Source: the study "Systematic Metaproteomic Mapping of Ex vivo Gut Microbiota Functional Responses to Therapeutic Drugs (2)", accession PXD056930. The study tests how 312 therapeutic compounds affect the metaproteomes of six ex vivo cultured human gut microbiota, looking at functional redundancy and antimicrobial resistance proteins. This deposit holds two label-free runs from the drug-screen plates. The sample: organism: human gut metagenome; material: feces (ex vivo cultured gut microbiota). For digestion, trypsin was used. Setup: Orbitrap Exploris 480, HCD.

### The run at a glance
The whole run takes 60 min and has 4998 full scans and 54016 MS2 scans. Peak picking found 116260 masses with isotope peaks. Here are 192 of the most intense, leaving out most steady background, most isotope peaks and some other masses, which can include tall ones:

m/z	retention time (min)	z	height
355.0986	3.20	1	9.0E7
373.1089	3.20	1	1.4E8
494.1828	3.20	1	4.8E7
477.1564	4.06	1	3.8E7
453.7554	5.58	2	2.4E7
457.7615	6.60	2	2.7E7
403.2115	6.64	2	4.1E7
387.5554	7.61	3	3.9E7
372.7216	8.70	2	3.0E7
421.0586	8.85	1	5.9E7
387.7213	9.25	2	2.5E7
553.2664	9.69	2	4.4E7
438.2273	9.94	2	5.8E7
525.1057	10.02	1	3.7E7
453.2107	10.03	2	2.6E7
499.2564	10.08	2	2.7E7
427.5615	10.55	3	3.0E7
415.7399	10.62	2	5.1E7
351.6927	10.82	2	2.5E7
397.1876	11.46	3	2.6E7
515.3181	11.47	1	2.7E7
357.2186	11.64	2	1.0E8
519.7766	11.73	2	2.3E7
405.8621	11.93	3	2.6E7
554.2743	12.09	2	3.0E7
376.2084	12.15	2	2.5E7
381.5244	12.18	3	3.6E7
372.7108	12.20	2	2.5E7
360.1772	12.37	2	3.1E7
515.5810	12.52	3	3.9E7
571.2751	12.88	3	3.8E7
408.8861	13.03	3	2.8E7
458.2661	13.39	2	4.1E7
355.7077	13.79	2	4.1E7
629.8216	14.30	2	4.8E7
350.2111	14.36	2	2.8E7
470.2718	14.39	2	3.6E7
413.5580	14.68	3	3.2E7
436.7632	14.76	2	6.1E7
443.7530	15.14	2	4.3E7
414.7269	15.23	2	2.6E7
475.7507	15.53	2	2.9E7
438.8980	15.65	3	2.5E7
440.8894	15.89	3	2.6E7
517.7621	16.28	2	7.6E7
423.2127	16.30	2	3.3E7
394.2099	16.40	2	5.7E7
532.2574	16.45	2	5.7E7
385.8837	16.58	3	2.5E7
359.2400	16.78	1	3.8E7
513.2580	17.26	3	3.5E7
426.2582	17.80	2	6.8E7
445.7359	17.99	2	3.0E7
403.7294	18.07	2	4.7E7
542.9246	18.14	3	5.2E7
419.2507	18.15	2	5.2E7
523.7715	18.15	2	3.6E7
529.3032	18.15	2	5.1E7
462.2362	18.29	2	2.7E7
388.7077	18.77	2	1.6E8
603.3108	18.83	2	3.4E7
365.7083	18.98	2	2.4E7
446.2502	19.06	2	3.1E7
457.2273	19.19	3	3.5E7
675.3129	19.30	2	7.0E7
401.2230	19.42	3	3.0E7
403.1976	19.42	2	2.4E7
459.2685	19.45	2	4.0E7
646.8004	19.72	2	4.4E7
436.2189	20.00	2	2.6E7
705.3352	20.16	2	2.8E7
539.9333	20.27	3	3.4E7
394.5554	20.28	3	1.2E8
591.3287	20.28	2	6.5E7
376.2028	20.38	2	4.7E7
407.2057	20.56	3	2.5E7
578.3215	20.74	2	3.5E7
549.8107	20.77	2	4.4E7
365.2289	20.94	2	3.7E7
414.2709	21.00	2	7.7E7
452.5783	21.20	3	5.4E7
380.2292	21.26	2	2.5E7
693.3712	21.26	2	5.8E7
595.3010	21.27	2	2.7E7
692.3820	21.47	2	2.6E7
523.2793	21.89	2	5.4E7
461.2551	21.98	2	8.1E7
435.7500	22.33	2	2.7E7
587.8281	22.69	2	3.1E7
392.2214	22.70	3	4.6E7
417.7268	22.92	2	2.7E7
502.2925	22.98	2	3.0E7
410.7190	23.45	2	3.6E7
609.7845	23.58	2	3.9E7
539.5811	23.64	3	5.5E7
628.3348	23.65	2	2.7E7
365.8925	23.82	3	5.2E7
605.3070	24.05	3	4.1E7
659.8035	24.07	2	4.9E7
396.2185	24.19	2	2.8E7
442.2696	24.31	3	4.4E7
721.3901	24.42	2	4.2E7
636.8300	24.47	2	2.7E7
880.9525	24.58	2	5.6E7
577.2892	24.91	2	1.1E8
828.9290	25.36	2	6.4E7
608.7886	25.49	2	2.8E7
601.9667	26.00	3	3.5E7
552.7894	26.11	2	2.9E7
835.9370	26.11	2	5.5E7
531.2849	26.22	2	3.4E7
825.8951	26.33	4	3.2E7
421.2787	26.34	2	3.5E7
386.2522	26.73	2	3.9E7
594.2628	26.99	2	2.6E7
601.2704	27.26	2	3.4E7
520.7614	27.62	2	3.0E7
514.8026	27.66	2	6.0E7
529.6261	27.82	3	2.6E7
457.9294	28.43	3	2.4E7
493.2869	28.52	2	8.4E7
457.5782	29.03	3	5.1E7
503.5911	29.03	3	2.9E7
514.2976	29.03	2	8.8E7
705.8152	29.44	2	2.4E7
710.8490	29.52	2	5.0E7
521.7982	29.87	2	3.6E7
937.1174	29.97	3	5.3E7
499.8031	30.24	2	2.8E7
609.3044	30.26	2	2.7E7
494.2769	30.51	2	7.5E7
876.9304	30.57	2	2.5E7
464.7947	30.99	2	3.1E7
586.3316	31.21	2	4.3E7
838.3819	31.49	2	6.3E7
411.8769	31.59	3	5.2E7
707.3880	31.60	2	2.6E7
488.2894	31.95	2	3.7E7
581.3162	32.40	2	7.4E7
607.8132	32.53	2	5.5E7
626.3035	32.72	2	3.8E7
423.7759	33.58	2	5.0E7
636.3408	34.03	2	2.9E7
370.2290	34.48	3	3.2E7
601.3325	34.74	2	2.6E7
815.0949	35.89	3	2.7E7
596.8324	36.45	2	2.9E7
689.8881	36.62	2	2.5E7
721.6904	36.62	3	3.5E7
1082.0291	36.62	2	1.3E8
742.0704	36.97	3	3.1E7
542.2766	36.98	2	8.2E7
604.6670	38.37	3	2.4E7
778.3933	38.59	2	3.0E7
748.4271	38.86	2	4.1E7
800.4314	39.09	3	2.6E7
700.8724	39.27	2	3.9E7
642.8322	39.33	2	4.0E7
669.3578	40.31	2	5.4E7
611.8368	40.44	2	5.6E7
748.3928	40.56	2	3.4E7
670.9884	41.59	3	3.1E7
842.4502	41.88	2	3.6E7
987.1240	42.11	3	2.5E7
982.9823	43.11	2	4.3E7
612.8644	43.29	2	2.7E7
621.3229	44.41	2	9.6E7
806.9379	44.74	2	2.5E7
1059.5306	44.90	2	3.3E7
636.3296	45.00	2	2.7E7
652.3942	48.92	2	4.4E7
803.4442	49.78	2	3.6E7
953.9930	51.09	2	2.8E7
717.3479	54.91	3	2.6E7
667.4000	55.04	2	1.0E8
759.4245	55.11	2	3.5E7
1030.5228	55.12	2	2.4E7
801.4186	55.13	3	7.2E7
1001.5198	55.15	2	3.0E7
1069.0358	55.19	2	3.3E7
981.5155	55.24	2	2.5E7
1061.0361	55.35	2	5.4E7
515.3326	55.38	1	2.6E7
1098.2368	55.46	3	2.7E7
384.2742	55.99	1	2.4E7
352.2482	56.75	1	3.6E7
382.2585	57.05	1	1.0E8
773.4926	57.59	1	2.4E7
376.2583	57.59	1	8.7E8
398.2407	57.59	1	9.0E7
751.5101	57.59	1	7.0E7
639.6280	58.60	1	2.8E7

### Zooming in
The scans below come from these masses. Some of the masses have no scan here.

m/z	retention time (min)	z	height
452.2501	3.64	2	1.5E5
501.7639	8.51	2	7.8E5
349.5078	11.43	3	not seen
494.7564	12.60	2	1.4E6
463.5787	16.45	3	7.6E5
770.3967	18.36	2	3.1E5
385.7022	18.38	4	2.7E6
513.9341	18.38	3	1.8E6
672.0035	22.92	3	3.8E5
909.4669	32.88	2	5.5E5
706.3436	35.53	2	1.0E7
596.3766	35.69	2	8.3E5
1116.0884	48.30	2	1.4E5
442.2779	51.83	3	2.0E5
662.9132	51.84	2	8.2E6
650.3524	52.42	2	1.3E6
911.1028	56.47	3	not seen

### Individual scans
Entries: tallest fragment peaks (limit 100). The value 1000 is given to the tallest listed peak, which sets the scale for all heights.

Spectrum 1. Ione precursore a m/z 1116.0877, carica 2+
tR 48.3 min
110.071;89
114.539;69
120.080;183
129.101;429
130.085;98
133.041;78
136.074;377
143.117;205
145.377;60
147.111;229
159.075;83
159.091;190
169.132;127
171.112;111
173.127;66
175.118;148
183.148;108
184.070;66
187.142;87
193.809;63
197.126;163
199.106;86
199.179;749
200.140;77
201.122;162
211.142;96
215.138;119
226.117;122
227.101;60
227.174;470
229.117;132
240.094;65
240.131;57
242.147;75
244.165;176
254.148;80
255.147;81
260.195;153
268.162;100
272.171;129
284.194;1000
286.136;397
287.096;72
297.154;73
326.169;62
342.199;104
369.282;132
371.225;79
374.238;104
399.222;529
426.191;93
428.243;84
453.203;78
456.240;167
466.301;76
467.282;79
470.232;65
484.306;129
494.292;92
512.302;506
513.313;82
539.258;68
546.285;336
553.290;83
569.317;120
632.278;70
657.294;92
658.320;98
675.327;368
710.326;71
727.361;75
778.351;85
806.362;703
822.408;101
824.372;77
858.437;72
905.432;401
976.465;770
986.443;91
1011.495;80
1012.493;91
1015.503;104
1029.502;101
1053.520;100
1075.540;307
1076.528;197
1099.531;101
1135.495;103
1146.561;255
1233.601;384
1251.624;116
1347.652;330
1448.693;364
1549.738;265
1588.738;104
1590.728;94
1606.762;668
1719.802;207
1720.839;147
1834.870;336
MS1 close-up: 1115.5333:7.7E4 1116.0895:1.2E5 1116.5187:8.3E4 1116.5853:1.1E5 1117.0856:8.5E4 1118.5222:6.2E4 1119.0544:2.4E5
Fragment matches: {"y1-H2O+": 129.101, "y1-NH3+": 130.085, "int IG-CO": 143.117, "y1+": 147.111, "int GT": 159.075, "int IG": 171.112, "a2+": 199.179, "int ID-CO": 201.122, "b2+": 227.174, "int ID": 229.117, "int AVA": 242.147, "y2+": 260.195, "b3+": 284.194, "int GID": 286.136, "int GDN": 287.096, "int IDL": 342.199, "y3+": 374.238, "int IGID": 399.222, "a5+": 484.306, "b5-H2O+": 494.292, "b5+": 512.302, "y5+": 546.285, "y6+": 675.327, "y7+": 806.362, "y8+": 905.432, "y9+": 976.465, "y10+": 1075.540, "y11+": 1146.561, "y12+": 1233.601, "y13+": 1347.652, "y14+": 1448.693, "y15+": 1549.738, "y16-H2O+": 1588.738, "y16+": 1606.762, "y18+": 1834.870}
Possible identities:
1) IIGIDLGTTNSAVAVMEGDNIK (very strong, 99%)

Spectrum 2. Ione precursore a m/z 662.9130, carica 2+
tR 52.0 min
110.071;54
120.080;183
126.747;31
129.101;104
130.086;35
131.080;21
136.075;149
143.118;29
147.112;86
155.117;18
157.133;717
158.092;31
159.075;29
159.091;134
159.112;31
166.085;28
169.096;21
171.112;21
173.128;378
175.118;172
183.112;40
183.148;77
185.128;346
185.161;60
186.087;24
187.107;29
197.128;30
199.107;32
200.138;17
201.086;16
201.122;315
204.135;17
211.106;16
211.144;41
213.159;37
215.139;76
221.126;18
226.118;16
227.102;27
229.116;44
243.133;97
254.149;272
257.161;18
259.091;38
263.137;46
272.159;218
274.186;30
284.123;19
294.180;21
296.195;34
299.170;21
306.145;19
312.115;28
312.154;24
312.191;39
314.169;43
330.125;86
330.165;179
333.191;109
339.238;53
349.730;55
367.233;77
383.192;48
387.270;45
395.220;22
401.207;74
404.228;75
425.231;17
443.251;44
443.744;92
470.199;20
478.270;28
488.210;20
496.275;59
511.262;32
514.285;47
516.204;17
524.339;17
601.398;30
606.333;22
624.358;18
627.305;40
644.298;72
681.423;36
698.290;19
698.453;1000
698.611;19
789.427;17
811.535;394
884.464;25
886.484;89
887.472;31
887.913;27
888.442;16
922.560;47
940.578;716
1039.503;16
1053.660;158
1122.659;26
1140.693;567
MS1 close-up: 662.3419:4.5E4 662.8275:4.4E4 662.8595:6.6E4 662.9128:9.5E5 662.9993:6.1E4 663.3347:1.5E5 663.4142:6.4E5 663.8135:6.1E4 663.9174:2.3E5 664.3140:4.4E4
Fragment matches: {"a2+": 157.133, "y1-NH3+": 158.092, "int PT-CO": 171.112, "int IS-CO": 173.128, "y1+": 175.118, "int IS-H2O": 183.112, "int LP-CO": 183.148, "b2+": 185.128, "int TI-H2O": 197.128, "int PT": 199.107, "int IS": 201.122, "int LP": 211.144, "int LV": 213.159, "int TI": 215.139, "int IE": 243.133, "b3-H2O+": 254.149, "y2-NH3+": 257.161, "b3+": 272.159, "y2+": 274.186, "int LPT-H2O": 294.180, "int SIE-H2O": 312.154, "int LPT": 312.191, "int SIE": 330.165, "y6++": 349.730, "b4-H2O+": 367.233, "y3+": 387.270, "int ISIE": 443.251, "b5-H2O+": 496.275, "b5+": 514.285, "int PTILV": 524.339, "y5+": 601.398, "y6-NH3+": 681.423, "y6+": 698.453, "y7+": 811.535, "y8-H2O+": 922.560, "y8+": 940.578, "y9+": 1053.660, "y10+": 1140.693}
Possible identities:
1) AISIELPTILVR (very strong, 99%)

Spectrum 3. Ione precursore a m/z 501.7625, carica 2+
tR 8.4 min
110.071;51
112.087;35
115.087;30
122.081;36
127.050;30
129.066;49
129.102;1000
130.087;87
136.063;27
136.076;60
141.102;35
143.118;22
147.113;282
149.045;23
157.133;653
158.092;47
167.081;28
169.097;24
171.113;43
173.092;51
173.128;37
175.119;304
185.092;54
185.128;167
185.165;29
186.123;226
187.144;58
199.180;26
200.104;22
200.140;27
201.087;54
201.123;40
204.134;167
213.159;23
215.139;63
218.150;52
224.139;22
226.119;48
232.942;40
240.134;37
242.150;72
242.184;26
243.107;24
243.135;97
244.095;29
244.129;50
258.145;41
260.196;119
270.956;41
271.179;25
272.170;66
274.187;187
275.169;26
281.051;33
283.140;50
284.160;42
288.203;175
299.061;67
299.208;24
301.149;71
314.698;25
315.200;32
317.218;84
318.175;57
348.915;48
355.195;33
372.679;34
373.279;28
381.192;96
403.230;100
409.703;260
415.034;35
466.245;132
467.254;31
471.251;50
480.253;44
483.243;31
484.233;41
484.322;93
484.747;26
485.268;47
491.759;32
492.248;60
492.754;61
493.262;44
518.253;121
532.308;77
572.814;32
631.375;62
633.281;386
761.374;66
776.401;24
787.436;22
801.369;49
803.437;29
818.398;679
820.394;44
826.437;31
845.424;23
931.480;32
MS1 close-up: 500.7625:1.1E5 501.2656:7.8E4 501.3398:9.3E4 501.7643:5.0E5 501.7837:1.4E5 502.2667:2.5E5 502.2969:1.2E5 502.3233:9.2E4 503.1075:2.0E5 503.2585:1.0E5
Fragment matches: {"immonium R-NH3": 112.087, "int LG-CO": 143.118, "a2+": 157.133, "y1-NH3+": 158.092, "int LG": 171.113, "y1+": 175.119, "b2+": 185.128, "int GK": 186.123, "b3-H2O+": 224.139, "b3+": 242.150, "int KD": 244.129, "y2+": 274.187, "int LGK": 299.208, "int GKD": 301.149, "y6-NH3++": 372.679, "y6++": 381.192, "y3+": 403.230, "y7++": 409.703, "y8++": 466.245, "b5-H2O+": 467.254, "b5+": 485.268, "precursor-H2O++": 492.754, "y4+": 518.253, "y5+": 633.281, "y6+": 761.374, "y7-NH3+": 801.369, "y7+": 818.398, "y8+": 931.480}
Possible identities:
1) ALGKDDEVR (very strong, 99%)

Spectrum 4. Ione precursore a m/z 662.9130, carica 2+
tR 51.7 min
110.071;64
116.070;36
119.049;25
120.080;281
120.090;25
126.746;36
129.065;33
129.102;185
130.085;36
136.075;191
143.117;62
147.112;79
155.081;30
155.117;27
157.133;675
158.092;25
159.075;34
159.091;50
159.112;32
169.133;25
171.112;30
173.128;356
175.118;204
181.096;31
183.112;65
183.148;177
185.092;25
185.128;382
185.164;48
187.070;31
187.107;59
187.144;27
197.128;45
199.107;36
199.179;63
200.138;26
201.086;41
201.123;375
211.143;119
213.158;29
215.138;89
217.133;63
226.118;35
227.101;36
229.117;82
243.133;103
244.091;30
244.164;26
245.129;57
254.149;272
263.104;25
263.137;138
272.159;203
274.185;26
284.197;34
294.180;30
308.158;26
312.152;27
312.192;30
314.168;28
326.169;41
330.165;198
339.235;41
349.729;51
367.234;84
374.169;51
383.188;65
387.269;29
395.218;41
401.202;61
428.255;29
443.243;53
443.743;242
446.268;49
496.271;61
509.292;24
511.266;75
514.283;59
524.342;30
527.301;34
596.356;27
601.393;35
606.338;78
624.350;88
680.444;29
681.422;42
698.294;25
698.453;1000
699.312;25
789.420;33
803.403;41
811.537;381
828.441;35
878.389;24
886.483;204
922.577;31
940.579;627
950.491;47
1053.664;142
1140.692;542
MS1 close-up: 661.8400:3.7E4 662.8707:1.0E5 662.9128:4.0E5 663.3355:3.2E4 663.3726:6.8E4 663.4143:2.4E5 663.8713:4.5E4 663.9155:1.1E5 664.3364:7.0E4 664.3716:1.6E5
The same precursor as scan 2 and at about the same time. Shared peaks include scan 2's y2+, y3+, y6+, y6++, y7+, y8+, y9+ and y10+.
Fragment matches: {"a2+": 157.133, "y1-NH3+": 158.092, "int PT-CO": 171.112, "int IS-CO": 173.128, "y1+": 175.118, "int PT-H2O": 181.096, "int IS-H2O": 183.112, "int LP-CO": 183.148, "b2+": 185.128, "int LV-CO": 185.164, "int TI-CO": 187.144, "int TI-H2O": 197.128, "int PT": 199.107, "int IS": 201.123, "int LP": 211.143, "int LV": 213.158, "int TI": 215.138, "int IE": 243.133, "a3+": 244.164, "b3-H2O+": 254.149, "b3+": 272.159, "y2+": 274.185, "int LPT-H2O": 294.180, "int SIE-H2O": 312.152, "int LPT": 312.192, "int SIE": 330.165, "y6++": 349.729, "b4-H2O+": 367.234, "y3+": 387.269, "b5-H2O+": 496.271, "b5+": 514.283, "int PTILV": 524.342, "y6-H2O+": 680.444, "y6-NH3+": 681.422, "y6+": 698.453, "y7+": 811.537, "y8+": 940.579, "y9+": 1053.664, "y10+": 1140.692}
Possible identities:
1) AISIELPTILVR (very strong, 99%)

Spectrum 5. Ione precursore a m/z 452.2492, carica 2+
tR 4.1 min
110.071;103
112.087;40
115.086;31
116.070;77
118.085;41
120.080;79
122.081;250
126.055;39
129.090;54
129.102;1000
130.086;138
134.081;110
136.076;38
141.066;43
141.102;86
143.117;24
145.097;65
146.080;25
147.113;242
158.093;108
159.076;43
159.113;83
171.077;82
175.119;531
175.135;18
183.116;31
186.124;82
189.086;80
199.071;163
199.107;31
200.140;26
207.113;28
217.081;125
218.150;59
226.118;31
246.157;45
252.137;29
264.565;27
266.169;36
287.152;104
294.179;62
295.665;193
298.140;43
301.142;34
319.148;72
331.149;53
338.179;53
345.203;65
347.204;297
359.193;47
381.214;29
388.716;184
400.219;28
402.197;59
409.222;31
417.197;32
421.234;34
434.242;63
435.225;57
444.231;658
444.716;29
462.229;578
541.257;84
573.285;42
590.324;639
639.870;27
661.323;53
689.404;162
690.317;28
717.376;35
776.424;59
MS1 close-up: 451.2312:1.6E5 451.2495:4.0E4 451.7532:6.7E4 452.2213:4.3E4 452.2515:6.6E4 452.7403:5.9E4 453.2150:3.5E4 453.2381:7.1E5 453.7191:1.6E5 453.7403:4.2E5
Fragment matches: nothing assigned
Possible identities: not identified

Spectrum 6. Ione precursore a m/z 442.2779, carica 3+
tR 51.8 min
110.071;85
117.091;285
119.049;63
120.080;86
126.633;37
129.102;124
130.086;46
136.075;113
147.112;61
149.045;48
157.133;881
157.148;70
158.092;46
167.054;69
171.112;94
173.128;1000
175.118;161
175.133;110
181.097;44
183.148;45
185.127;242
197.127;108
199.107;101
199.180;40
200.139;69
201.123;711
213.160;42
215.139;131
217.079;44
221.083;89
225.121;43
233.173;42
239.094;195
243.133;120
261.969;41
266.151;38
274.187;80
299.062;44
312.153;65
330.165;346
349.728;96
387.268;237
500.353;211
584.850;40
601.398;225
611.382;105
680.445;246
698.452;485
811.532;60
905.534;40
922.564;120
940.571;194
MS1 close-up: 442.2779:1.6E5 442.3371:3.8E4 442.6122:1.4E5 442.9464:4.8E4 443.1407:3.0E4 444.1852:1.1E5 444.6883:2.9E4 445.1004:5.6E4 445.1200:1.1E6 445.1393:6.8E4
The same neutral mass as scan 2, in a different charge state and at about the same time. The peaks in common include scan 2's y1+, y2+, y3+, y5+, y6+, y6++, y7+ and y8+.
Fragment matches: {"a2+": 157.133, "y1-NH3+": 158.092, "int PT-CO": 171.112, "int IS-CO": 173.128, "y1+": 175.118, "int PT-H2O": 181.097, "b2+": 185.127, "int TI-H2O": 197.127, "int PT": 199.107, "int IS": 201.123, "int LV": 213.160, "int TI": 215.139, "int IE-H2O": 225.121, "int IE": 243.133, "y2+": 274.187, "int SIE-H2O": 312.153, "int SIE": 330.165, "y6++": 349.728, "y3+": 387.268, "y4+": 500.353, "y5+": 601.398, "y6-H2O+": 680.445, "y6+": 698.452, "y7+": 811.532, "y8-H2O+": 922.564, "y8+": 940.571}
Possible identities:
1) AISIELPTILVR (very strong, 99%)

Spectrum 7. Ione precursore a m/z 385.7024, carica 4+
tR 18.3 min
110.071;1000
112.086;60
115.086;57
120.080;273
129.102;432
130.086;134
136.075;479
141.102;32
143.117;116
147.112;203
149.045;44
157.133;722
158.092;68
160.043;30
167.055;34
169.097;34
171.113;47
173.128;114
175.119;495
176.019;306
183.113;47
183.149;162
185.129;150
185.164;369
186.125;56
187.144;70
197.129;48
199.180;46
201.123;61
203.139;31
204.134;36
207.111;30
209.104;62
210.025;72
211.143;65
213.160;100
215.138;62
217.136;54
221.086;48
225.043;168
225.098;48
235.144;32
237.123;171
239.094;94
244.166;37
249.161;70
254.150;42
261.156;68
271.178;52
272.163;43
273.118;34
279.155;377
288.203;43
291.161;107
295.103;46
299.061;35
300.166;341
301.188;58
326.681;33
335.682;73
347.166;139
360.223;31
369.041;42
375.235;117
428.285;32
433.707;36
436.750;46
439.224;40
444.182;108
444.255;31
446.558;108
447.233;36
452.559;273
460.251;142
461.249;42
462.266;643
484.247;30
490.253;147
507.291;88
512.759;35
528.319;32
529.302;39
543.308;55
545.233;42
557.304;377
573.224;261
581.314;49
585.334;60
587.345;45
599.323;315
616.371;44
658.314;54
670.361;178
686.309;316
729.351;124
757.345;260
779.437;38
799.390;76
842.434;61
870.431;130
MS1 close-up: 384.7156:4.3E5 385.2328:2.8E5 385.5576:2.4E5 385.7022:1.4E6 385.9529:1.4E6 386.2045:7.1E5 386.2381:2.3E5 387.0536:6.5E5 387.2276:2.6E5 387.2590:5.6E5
Fragment matches: {"immonium H": 110.071, "immonium R-NH3": 112.086, "int LG-CO": 143.117, "a2+": 157.133, "y1-NH3+": 158.092, "int LG": 171.113, "int SI-CO": 173.128, "y1+": 175.119, "int SI-H2O": 183.113, "b2+": 185.129, "int SI": 201.123, "int AH": 209.104, "int HS": 225.098, "y2-NH3+": 271.178, "y2+": 288.203, "y5-H2O++": 291.161, "y5++": 300.166, "y6-H2O++": 326.681, "y6++": 335.682, "y3+": 375.235, "int GRDD": 444.182, "y4-H2O+": 444.255, "y12+++": 452.559, "y4+": 462.266, "y13+++": 490.253, "y5-H2O+": 581.314, "y5+": 599.323, "y6+": 670.361, "a7+": 729.351, "b7+": 757.345, "a8+": 842.434, "b8+": 870.431}
Possible identities:
1) ALGRDDELAHSSIR (very strong, 99%)

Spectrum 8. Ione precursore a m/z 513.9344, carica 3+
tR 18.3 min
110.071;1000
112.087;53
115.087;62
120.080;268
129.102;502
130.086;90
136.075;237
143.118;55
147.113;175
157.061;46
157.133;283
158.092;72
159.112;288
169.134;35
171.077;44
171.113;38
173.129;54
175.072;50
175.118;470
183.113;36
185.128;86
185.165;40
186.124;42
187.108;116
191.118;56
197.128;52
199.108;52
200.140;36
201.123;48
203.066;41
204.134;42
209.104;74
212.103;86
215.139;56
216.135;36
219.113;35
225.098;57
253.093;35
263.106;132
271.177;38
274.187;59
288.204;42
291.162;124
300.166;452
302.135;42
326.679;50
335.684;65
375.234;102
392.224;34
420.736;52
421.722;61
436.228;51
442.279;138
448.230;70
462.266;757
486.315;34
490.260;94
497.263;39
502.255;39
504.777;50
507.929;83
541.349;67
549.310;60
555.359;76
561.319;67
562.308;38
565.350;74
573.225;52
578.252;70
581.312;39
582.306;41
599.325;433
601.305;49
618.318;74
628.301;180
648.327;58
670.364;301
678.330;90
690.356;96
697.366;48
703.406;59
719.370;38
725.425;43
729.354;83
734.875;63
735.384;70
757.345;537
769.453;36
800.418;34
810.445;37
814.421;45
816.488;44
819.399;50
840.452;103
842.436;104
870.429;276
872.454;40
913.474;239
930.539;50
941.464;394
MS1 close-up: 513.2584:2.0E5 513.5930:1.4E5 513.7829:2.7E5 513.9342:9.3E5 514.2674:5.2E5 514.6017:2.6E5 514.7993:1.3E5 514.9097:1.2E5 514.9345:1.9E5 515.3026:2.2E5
The same neutral mass as scan 7, in a different charge state and at about the same time. Recurring here: scan 7's y1+, y2+, y3+, y4+, y5+, y5++, y6+ and y6++.
Fragment matches: {"immonium H": 110.071, "immonium R-NH3": 112.087, "int LG-CO": 143.118, "int SS-H2O": 157.061, "a2+": 157.133, "y1-NH3+": 158.092, "int LG": 171.113, "int SI-CO": 173.129, "int SS": 175.072, "y1+": 175.118, "int SI-H2O": 183.113, "b2+": 185.128, "b4-NH3++": 191.118, "int SI": 201.123, "int AH": 209.104, "int HS": 225.098, "y2-NH3+": 271.177, "y2+": 288.204, "y5-H2O++": 291.162, "y5++": 300.166, "y6-H2O++": 326.679, "y6++": 335.684, "y3+": 375.234, "y7++": 392.224, "y8-NH3++": 448.230, "y4+": 462.266, "precursor-H2O+++": 507.929, "y5-H2O+": 581.312, "y5+": 599.325, "b6+": 628.301, "y6+": 670.364, "y12++": 678.330, "a7+": 729.354, "y13++": 734.875, "b7+": 757.345, "a8+": 842.436, "b8+": 870.429, "a9+": 913.474, "b9+": 941.464}
Possible identities:
1) ALGRDDELAHSSIR (very strong, 99%)

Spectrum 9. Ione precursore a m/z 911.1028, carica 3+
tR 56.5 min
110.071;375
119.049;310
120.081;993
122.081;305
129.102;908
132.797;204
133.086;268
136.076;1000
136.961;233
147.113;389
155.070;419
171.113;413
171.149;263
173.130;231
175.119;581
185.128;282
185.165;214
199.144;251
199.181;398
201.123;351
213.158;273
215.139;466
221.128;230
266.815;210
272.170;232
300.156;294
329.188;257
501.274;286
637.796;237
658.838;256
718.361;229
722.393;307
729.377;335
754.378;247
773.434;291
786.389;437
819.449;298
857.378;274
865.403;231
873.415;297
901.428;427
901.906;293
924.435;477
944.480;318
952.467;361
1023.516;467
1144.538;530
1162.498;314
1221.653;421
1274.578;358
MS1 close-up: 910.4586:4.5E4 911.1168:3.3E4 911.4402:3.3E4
Fragment matches: nothing assigned
Possible identities: not identified

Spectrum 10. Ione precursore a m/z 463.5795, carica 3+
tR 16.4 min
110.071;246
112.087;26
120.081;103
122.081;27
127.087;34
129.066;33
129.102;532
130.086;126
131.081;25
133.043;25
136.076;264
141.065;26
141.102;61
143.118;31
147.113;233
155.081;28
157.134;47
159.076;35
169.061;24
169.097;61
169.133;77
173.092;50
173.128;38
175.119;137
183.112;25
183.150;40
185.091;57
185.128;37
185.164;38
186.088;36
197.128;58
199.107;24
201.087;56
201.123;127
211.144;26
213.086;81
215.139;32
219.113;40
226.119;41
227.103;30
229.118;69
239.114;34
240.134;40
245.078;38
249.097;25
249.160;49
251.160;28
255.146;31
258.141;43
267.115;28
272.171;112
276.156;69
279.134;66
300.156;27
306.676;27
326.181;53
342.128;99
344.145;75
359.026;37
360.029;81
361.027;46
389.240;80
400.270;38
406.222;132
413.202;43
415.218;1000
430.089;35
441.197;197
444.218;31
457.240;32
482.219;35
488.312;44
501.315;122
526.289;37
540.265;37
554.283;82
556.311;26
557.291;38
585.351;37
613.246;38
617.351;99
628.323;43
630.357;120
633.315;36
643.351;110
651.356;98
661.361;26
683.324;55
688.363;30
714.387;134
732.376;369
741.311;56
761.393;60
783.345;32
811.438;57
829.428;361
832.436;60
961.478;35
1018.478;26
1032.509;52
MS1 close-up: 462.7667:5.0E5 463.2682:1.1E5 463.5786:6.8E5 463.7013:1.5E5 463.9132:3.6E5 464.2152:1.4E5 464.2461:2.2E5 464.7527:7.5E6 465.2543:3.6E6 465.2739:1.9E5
Fragment matches: {"immonium R-NH3": 112.087, "y1+": 175.119, "b2-H2O+": 226.119, "b2-NH3+": 227.103, "y4++": 251.160, "y2-NH3+": 255.146, "y2+": 272.171, "y5-H2O++": 306.676, "y3+": 400.270, "y4+": 501.315, "b5-NH3+": 540.265, "b5+": 557.291, "b6+": 628.323, "y5+": 630.357, "y6+": 761.393, "y7+": 832.436, "y8+": 961.478, "y9+": 1032.509}
Possible identities:
1) KDIAEAMETKPR (strong, 90%)

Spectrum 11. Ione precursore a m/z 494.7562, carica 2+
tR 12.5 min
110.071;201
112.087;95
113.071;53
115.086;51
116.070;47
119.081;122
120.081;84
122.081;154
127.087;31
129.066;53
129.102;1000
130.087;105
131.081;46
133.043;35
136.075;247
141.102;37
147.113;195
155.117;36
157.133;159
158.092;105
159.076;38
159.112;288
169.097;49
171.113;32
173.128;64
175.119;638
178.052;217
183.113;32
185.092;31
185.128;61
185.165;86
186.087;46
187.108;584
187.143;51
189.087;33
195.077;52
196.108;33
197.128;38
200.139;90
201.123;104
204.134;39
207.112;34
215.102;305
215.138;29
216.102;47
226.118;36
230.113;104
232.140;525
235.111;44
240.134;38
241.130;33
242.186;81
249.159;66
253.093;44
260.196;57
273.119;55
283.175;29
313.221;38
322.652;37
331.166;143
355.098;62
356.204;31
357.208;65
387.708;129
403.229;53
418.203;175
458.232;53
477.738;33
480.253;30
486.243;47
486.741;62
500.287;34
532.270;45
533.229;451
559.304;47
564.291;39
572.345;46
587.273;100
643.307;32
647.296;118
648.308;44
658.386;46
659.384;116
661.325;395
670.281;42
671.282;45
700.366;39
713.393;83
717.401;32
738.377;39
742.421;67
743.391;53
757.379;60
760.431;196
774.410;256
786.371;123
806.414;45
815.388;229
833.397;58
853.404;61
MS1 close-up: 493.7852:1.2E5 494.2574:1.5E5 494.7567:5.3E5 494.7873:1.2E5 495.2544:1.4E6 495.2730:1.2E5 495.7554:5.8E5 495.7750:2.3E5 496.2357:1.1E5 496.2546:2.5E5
Fragment matches: {"immonium R-NH3": 112.087, "y1-NH3+": 158.092, "y1+": 175.119, "a2+": 187.108, "b2+": 215.102, "y2+": 232.140, "y6-NH3++": 322.652, "y6++": 331.166, "y7++": 387.708, "y4+": 418.203, "precursor-NH3++": 486.243, "y5+": 533.229, "y6+": 661.325, "y7+": 774.410}
Possible identities:
1) DVLKDADGR (strong, 90%)

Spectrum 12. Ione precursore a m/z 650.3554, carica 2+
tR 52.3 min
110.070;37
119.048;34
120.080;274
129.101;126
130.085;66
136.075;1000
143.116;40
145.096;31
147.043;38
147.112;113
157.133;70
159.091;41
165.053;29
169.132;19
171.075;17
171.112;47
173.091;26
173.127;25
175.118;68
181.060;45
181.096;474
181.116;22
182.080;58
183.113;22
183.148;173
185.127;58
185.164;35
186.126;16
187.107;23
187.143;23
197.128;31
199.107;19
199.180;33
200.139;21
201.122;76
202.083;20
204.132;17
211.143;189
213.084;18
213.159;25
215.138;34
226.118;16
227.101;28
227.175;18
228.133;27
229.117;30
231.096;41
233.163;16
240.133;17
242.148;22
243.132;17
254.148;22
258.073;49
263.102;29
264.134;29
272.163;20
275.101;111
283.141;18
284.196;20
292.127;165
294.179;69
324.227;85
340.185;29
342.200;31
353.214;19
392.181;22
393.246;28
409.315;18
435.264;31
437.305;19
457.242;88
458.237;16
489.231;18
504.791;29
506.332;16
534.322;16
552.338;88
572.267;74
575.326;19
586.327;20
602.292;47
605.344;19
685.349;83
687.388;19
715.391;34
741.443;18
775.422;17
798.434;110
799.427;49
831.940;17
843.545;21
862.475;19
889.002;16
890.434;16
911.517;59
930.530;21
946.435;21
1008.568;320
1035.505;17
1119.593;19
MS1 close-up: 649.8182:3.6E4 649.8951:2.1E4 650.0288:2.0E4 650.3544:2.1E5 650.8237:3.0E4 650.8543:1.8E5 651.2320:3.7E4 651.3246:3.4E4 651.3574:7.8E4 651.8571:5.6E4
Fragment matches: {"immonium F": 120.080, "y1-H2O+": 129.101, "y1-NH3+": 130.085, "immonium Y": 136.075, "y1+": 147.112, "int PL-CO": 183.148, "int LL-CO": 199.180, "int LD-CO": 201.122, "int PL": 211.143, "int QP": 226.118, "int LL": 227.175, "int LD": 229.117, "a2+": 264.134, "b2-NH3+": 275.101, "b2+": 292.127, "y2+": 294.179, "int PLL": 324.227, "int LLD": 342.200, "int LDY": 392.181, "int PLLL": 437.305, "y3+": 457.242, "y8++": 504.791, "int PLLLD": 552.338, "y4+": 572.267, "y5+": 685.349, "y6+": 798.434, "y7+": 911.517, "y8+": 1008.568, "y9-NH3+": 1119.593}
Possible identities:
1) YQPLLLDYFK (very strong, 99%)

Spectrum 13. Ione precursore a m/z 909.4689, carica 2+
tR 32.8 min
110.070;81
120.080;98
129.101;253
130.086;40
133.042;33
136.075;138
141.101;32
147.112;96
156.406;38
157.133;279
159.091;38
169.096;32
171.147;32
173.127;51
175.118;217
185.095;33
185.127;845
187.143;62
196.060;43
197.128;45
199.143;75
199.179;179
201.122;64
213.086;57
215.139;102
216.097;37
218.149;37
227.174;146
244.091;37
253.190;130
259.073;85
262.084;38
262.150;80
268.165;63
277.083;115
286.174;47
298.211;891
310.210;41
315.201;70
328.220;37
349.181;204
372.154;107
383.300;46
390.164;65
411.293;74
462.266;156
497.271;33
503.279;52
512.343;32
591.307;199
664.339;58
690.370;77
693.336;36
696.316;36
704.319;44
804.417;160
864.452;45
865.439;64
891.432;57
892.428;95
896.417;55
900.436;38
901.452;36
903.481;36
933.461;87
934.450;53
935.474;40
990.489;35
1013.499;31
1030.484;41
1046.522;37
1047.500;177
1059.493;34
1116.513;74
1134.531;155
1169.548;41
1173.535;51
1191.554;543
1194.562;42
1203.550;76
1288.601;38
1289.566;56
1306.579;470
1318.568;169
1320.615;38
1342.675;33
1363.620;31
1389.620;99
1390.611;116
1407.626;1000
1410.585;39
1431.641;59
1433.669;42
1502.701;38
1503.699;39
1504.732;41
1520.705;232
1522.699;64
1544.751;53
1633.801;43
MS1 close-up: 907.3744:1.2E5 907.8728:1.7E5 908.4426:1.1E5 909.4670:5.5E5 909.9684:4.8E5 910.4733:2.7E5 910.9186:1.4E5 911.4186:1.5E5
Fragment matches: {"a2+": 157.133, "int LS-CO": 173.127, "y1+": 175.118, "b2+": 185.127, "int IT-CO": 187.143, "int IT-H2O": 197.128, "int LL-CO": 199.179, "int LS": 201.122, "int IT": 215.139, "int NE-CO": 216.097, "int LL": 227.174, "int NE": 244.091, "y2+": 262.150, "b3+": 298.211, "int LIT-H2O": 310.210, "int LIT": 328.220, "y3+": 349.181, "a4+": 383.300, "b4+": 411.293, "y4+": 462.266, "b5+": 512.343, "y5+": 591.307, "y6+": 690.370, "y13++": 704.319, "y7+": 804.417, "y8+": 933.461, "y9+": 1047.500, "y10-H2O+": 1116.513, "y10+": 1134.531, "y11-H2O+": 1173.535, "y11+": 1191.554, "y12+": 1306.579, "y13-H2O+": 1389.620, "y13-NH3+": 1390.611, "y13+": 1407.626, "y14-H2O+": 1502.701, "y14-H2O+ M+1": 1503.699, "y14+": 1520.705, "y15+": 1633.801}
Possible identities:
1) ALLITDGSNENVELSSR (very strong, 99%)

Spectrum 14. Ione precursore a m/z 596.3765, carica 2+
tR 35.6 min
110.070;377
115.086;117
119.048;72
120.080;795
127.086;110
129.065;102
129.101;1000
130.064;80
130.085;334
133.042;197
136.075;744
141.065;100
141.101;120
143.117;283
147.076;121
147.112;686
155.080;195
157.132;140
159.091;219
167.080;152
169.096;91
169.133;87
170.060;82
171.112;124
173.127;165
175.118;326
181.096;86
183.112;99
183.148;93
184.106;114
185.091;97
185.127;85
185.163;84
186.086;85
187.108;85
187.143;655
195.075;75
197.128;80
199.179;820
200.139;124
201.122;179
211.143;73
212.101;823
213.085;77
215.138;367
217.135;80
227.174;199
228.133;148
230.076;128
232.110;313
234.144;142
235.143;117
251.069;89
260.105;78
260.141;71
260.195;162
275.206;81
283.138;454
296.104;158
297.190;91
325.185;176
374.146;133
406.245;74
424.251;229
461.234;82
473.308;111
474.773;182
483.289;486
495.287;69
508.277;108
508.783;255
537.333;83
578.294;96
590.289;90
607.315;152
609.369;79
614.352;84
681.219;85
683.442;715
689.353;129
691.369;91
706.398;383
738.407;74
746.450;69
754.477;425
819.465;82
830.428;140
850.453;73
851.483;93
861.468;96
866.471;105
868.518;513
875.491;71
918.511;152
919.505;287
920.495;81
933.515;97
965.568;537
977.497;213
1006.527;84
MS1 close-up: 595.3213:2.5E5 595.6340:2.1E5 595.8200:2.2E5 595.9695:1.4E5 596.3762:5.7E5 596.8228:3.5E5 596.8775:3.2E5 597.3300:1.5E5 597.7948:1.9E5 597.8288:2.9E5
Fragment matches: {"y1-H2O+": 129.101, "y1-NH3+": 130.085, "y1+": 147.112, "a2+": 199.179, "b2+": 227.174, "y2+": 260.195, "int PNA": 283.138, "int IPN": 325.185, "int PLNV": 424.251, "y4+": 473.308, "y9-NH3++": 474.773, "y9++": 483.289, "int PLNVI": 537.333, "int PNAPLN": 607.315, "y6+": 683.442, "y7+": 754.477, "y8+": 868.518, "y9+": 965.568}
Possible identities:
1) LIPNAPLNVIK (very strong, 99%)

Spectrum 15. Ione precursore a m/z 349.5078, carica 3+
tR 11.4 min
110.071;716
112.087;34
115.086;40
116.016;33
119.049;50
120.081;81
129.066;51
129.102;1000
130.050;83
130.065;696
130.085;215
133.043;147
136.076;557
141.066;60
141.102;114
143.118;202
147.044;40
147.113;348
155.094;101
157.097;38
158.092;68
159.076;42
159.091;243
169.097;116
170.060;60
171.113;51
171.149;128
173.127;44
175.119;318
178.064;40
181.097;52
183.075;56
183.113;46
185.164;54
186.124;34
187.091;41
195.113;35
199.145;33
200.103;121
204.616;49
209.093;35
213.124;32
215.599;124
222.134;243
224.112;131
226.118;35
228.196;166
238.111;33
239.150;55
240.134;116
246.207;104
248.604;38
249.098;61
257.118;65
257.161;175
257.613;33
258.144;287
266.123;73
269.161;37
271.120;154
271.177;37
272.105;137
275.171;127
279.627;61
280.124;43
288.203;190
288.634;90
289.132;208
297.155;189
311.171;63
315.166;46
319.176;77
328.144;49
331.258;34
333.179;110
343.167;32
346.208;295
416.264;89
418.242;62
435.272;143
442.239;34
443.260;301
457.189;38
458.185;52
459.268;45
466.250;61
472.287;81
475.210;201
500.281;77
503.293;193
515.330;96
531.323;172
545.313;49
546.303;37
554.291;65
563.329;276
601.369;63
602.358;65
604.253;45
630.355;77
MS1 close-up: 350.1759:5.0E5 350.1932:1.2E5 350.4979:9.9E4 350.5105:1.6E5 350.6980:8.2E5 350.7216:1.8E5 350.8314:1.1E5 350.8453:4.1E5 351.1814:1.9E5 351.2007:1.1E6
Fragment matches: {"y1-H2O+": 129.102, "y1-NH3+": 130.085, "a1+": 133.043, "y1+": 147.113, "immonium W": 159.091, "y4++": 222.134, "b3++": 238.111, "y2-H2O+": 257.161, "y2-NH3+": 258.144, "b2-H2O+": 271.120, "b2-NH3+": 272.105, "y2+": 275.171, "b2+": 289.132, "int PAQ": 297.155, "y3+": 346.208, "y4+": 443.260, "b3-NH3+": 458.185, "b3+": 475.210, "y5-H2O+": 554.291, "b4+": 604.253}
Possible identities:
1) C[+57.0215]KWEPAQK (very strong, 99%)

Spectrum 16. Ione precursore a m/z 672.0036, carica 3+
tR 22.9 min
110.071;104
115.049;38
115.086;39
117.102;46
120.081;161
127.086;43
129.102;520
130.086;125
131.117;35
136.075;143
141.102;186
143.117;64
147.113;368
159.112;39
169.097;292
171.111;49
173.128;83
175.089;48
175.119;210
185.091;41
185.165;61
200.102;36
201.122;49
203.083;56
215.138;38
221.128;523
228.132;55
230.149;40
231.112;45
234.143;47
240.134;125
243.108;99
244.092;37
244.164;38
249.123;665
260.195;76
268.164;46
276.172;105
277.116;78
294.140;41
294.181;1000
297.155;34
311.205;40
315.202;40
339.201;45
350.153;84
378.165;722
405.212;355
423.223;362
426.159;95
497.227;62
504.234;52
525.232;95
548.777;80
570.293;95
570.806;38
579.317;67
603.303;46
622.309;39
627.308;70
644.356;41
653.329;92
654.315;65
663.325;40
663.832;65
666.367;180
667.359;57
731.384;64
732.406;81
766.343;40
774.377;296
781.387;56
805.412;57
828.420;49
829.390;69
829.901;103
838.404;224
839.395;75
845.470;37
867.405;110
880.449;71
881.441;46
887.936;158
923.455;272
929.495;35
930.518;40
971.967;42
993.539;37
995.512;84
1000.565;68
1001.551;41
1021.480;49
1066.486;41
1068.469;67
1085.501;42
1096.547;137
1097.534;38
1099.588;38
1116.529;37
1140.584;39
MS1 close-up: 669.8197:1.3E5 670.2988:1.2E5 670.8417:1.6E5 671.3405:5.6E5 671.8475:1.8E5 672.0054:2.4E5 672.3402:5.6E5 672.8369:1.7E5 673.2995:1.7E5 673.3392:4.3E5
Fragment matches: {"immonium Y": 136.075, "a2+": 141.102, "b2+": 169.097, "y1+": 175.119, "b3+": 240.134, "int PAV": 268.164, "a4+": 311.205, "b4+": 339.201, "int AGLY": 405.212, "y5+": 579.317, "y14++": 774.377, "y7+": 805.412, "y15-H2O++": 829.390, "b17-H2O++": 829.901, "y15++": 838.404, "y16++": 887.936, "y17++": 923.455, "y18++": 971.967, "y9+": 1021.480}
Possible identities:
1) APAVQPSRADESPEAGLYR (very strong, 99%)

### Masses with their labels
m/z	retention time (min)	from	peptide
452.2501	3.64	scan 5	unlabelled
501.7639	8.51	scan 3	ALGKDDEVR
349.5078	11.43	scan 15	C[+57.0215]KWEPAQK
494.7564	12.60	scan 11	DVLKDADGR
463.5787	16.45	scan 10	KDIAEAMETKPR
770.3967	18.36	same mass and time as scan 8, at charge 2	ALGRDDELAHSSIR
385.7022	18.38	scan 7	ALGRDDELAHSSIR
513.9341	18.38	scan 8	ALGRDDELAHSSIR
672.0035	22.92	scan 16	APAVQPSRADESPEAGLYR
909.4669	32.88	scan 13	ALLITDGSNENVELSSR
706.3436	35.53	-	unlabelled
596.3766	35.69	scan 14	LIPNAPLNVIK
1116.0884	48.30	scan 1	IIGIDLGTTNSAVAVMEGDNIK
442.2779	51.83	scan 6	AISIELPTILVR
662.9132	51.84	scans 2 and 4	AISIELPTILVR
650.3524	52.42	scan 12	YQPLLLDYFK
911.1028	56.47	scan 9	unlabelled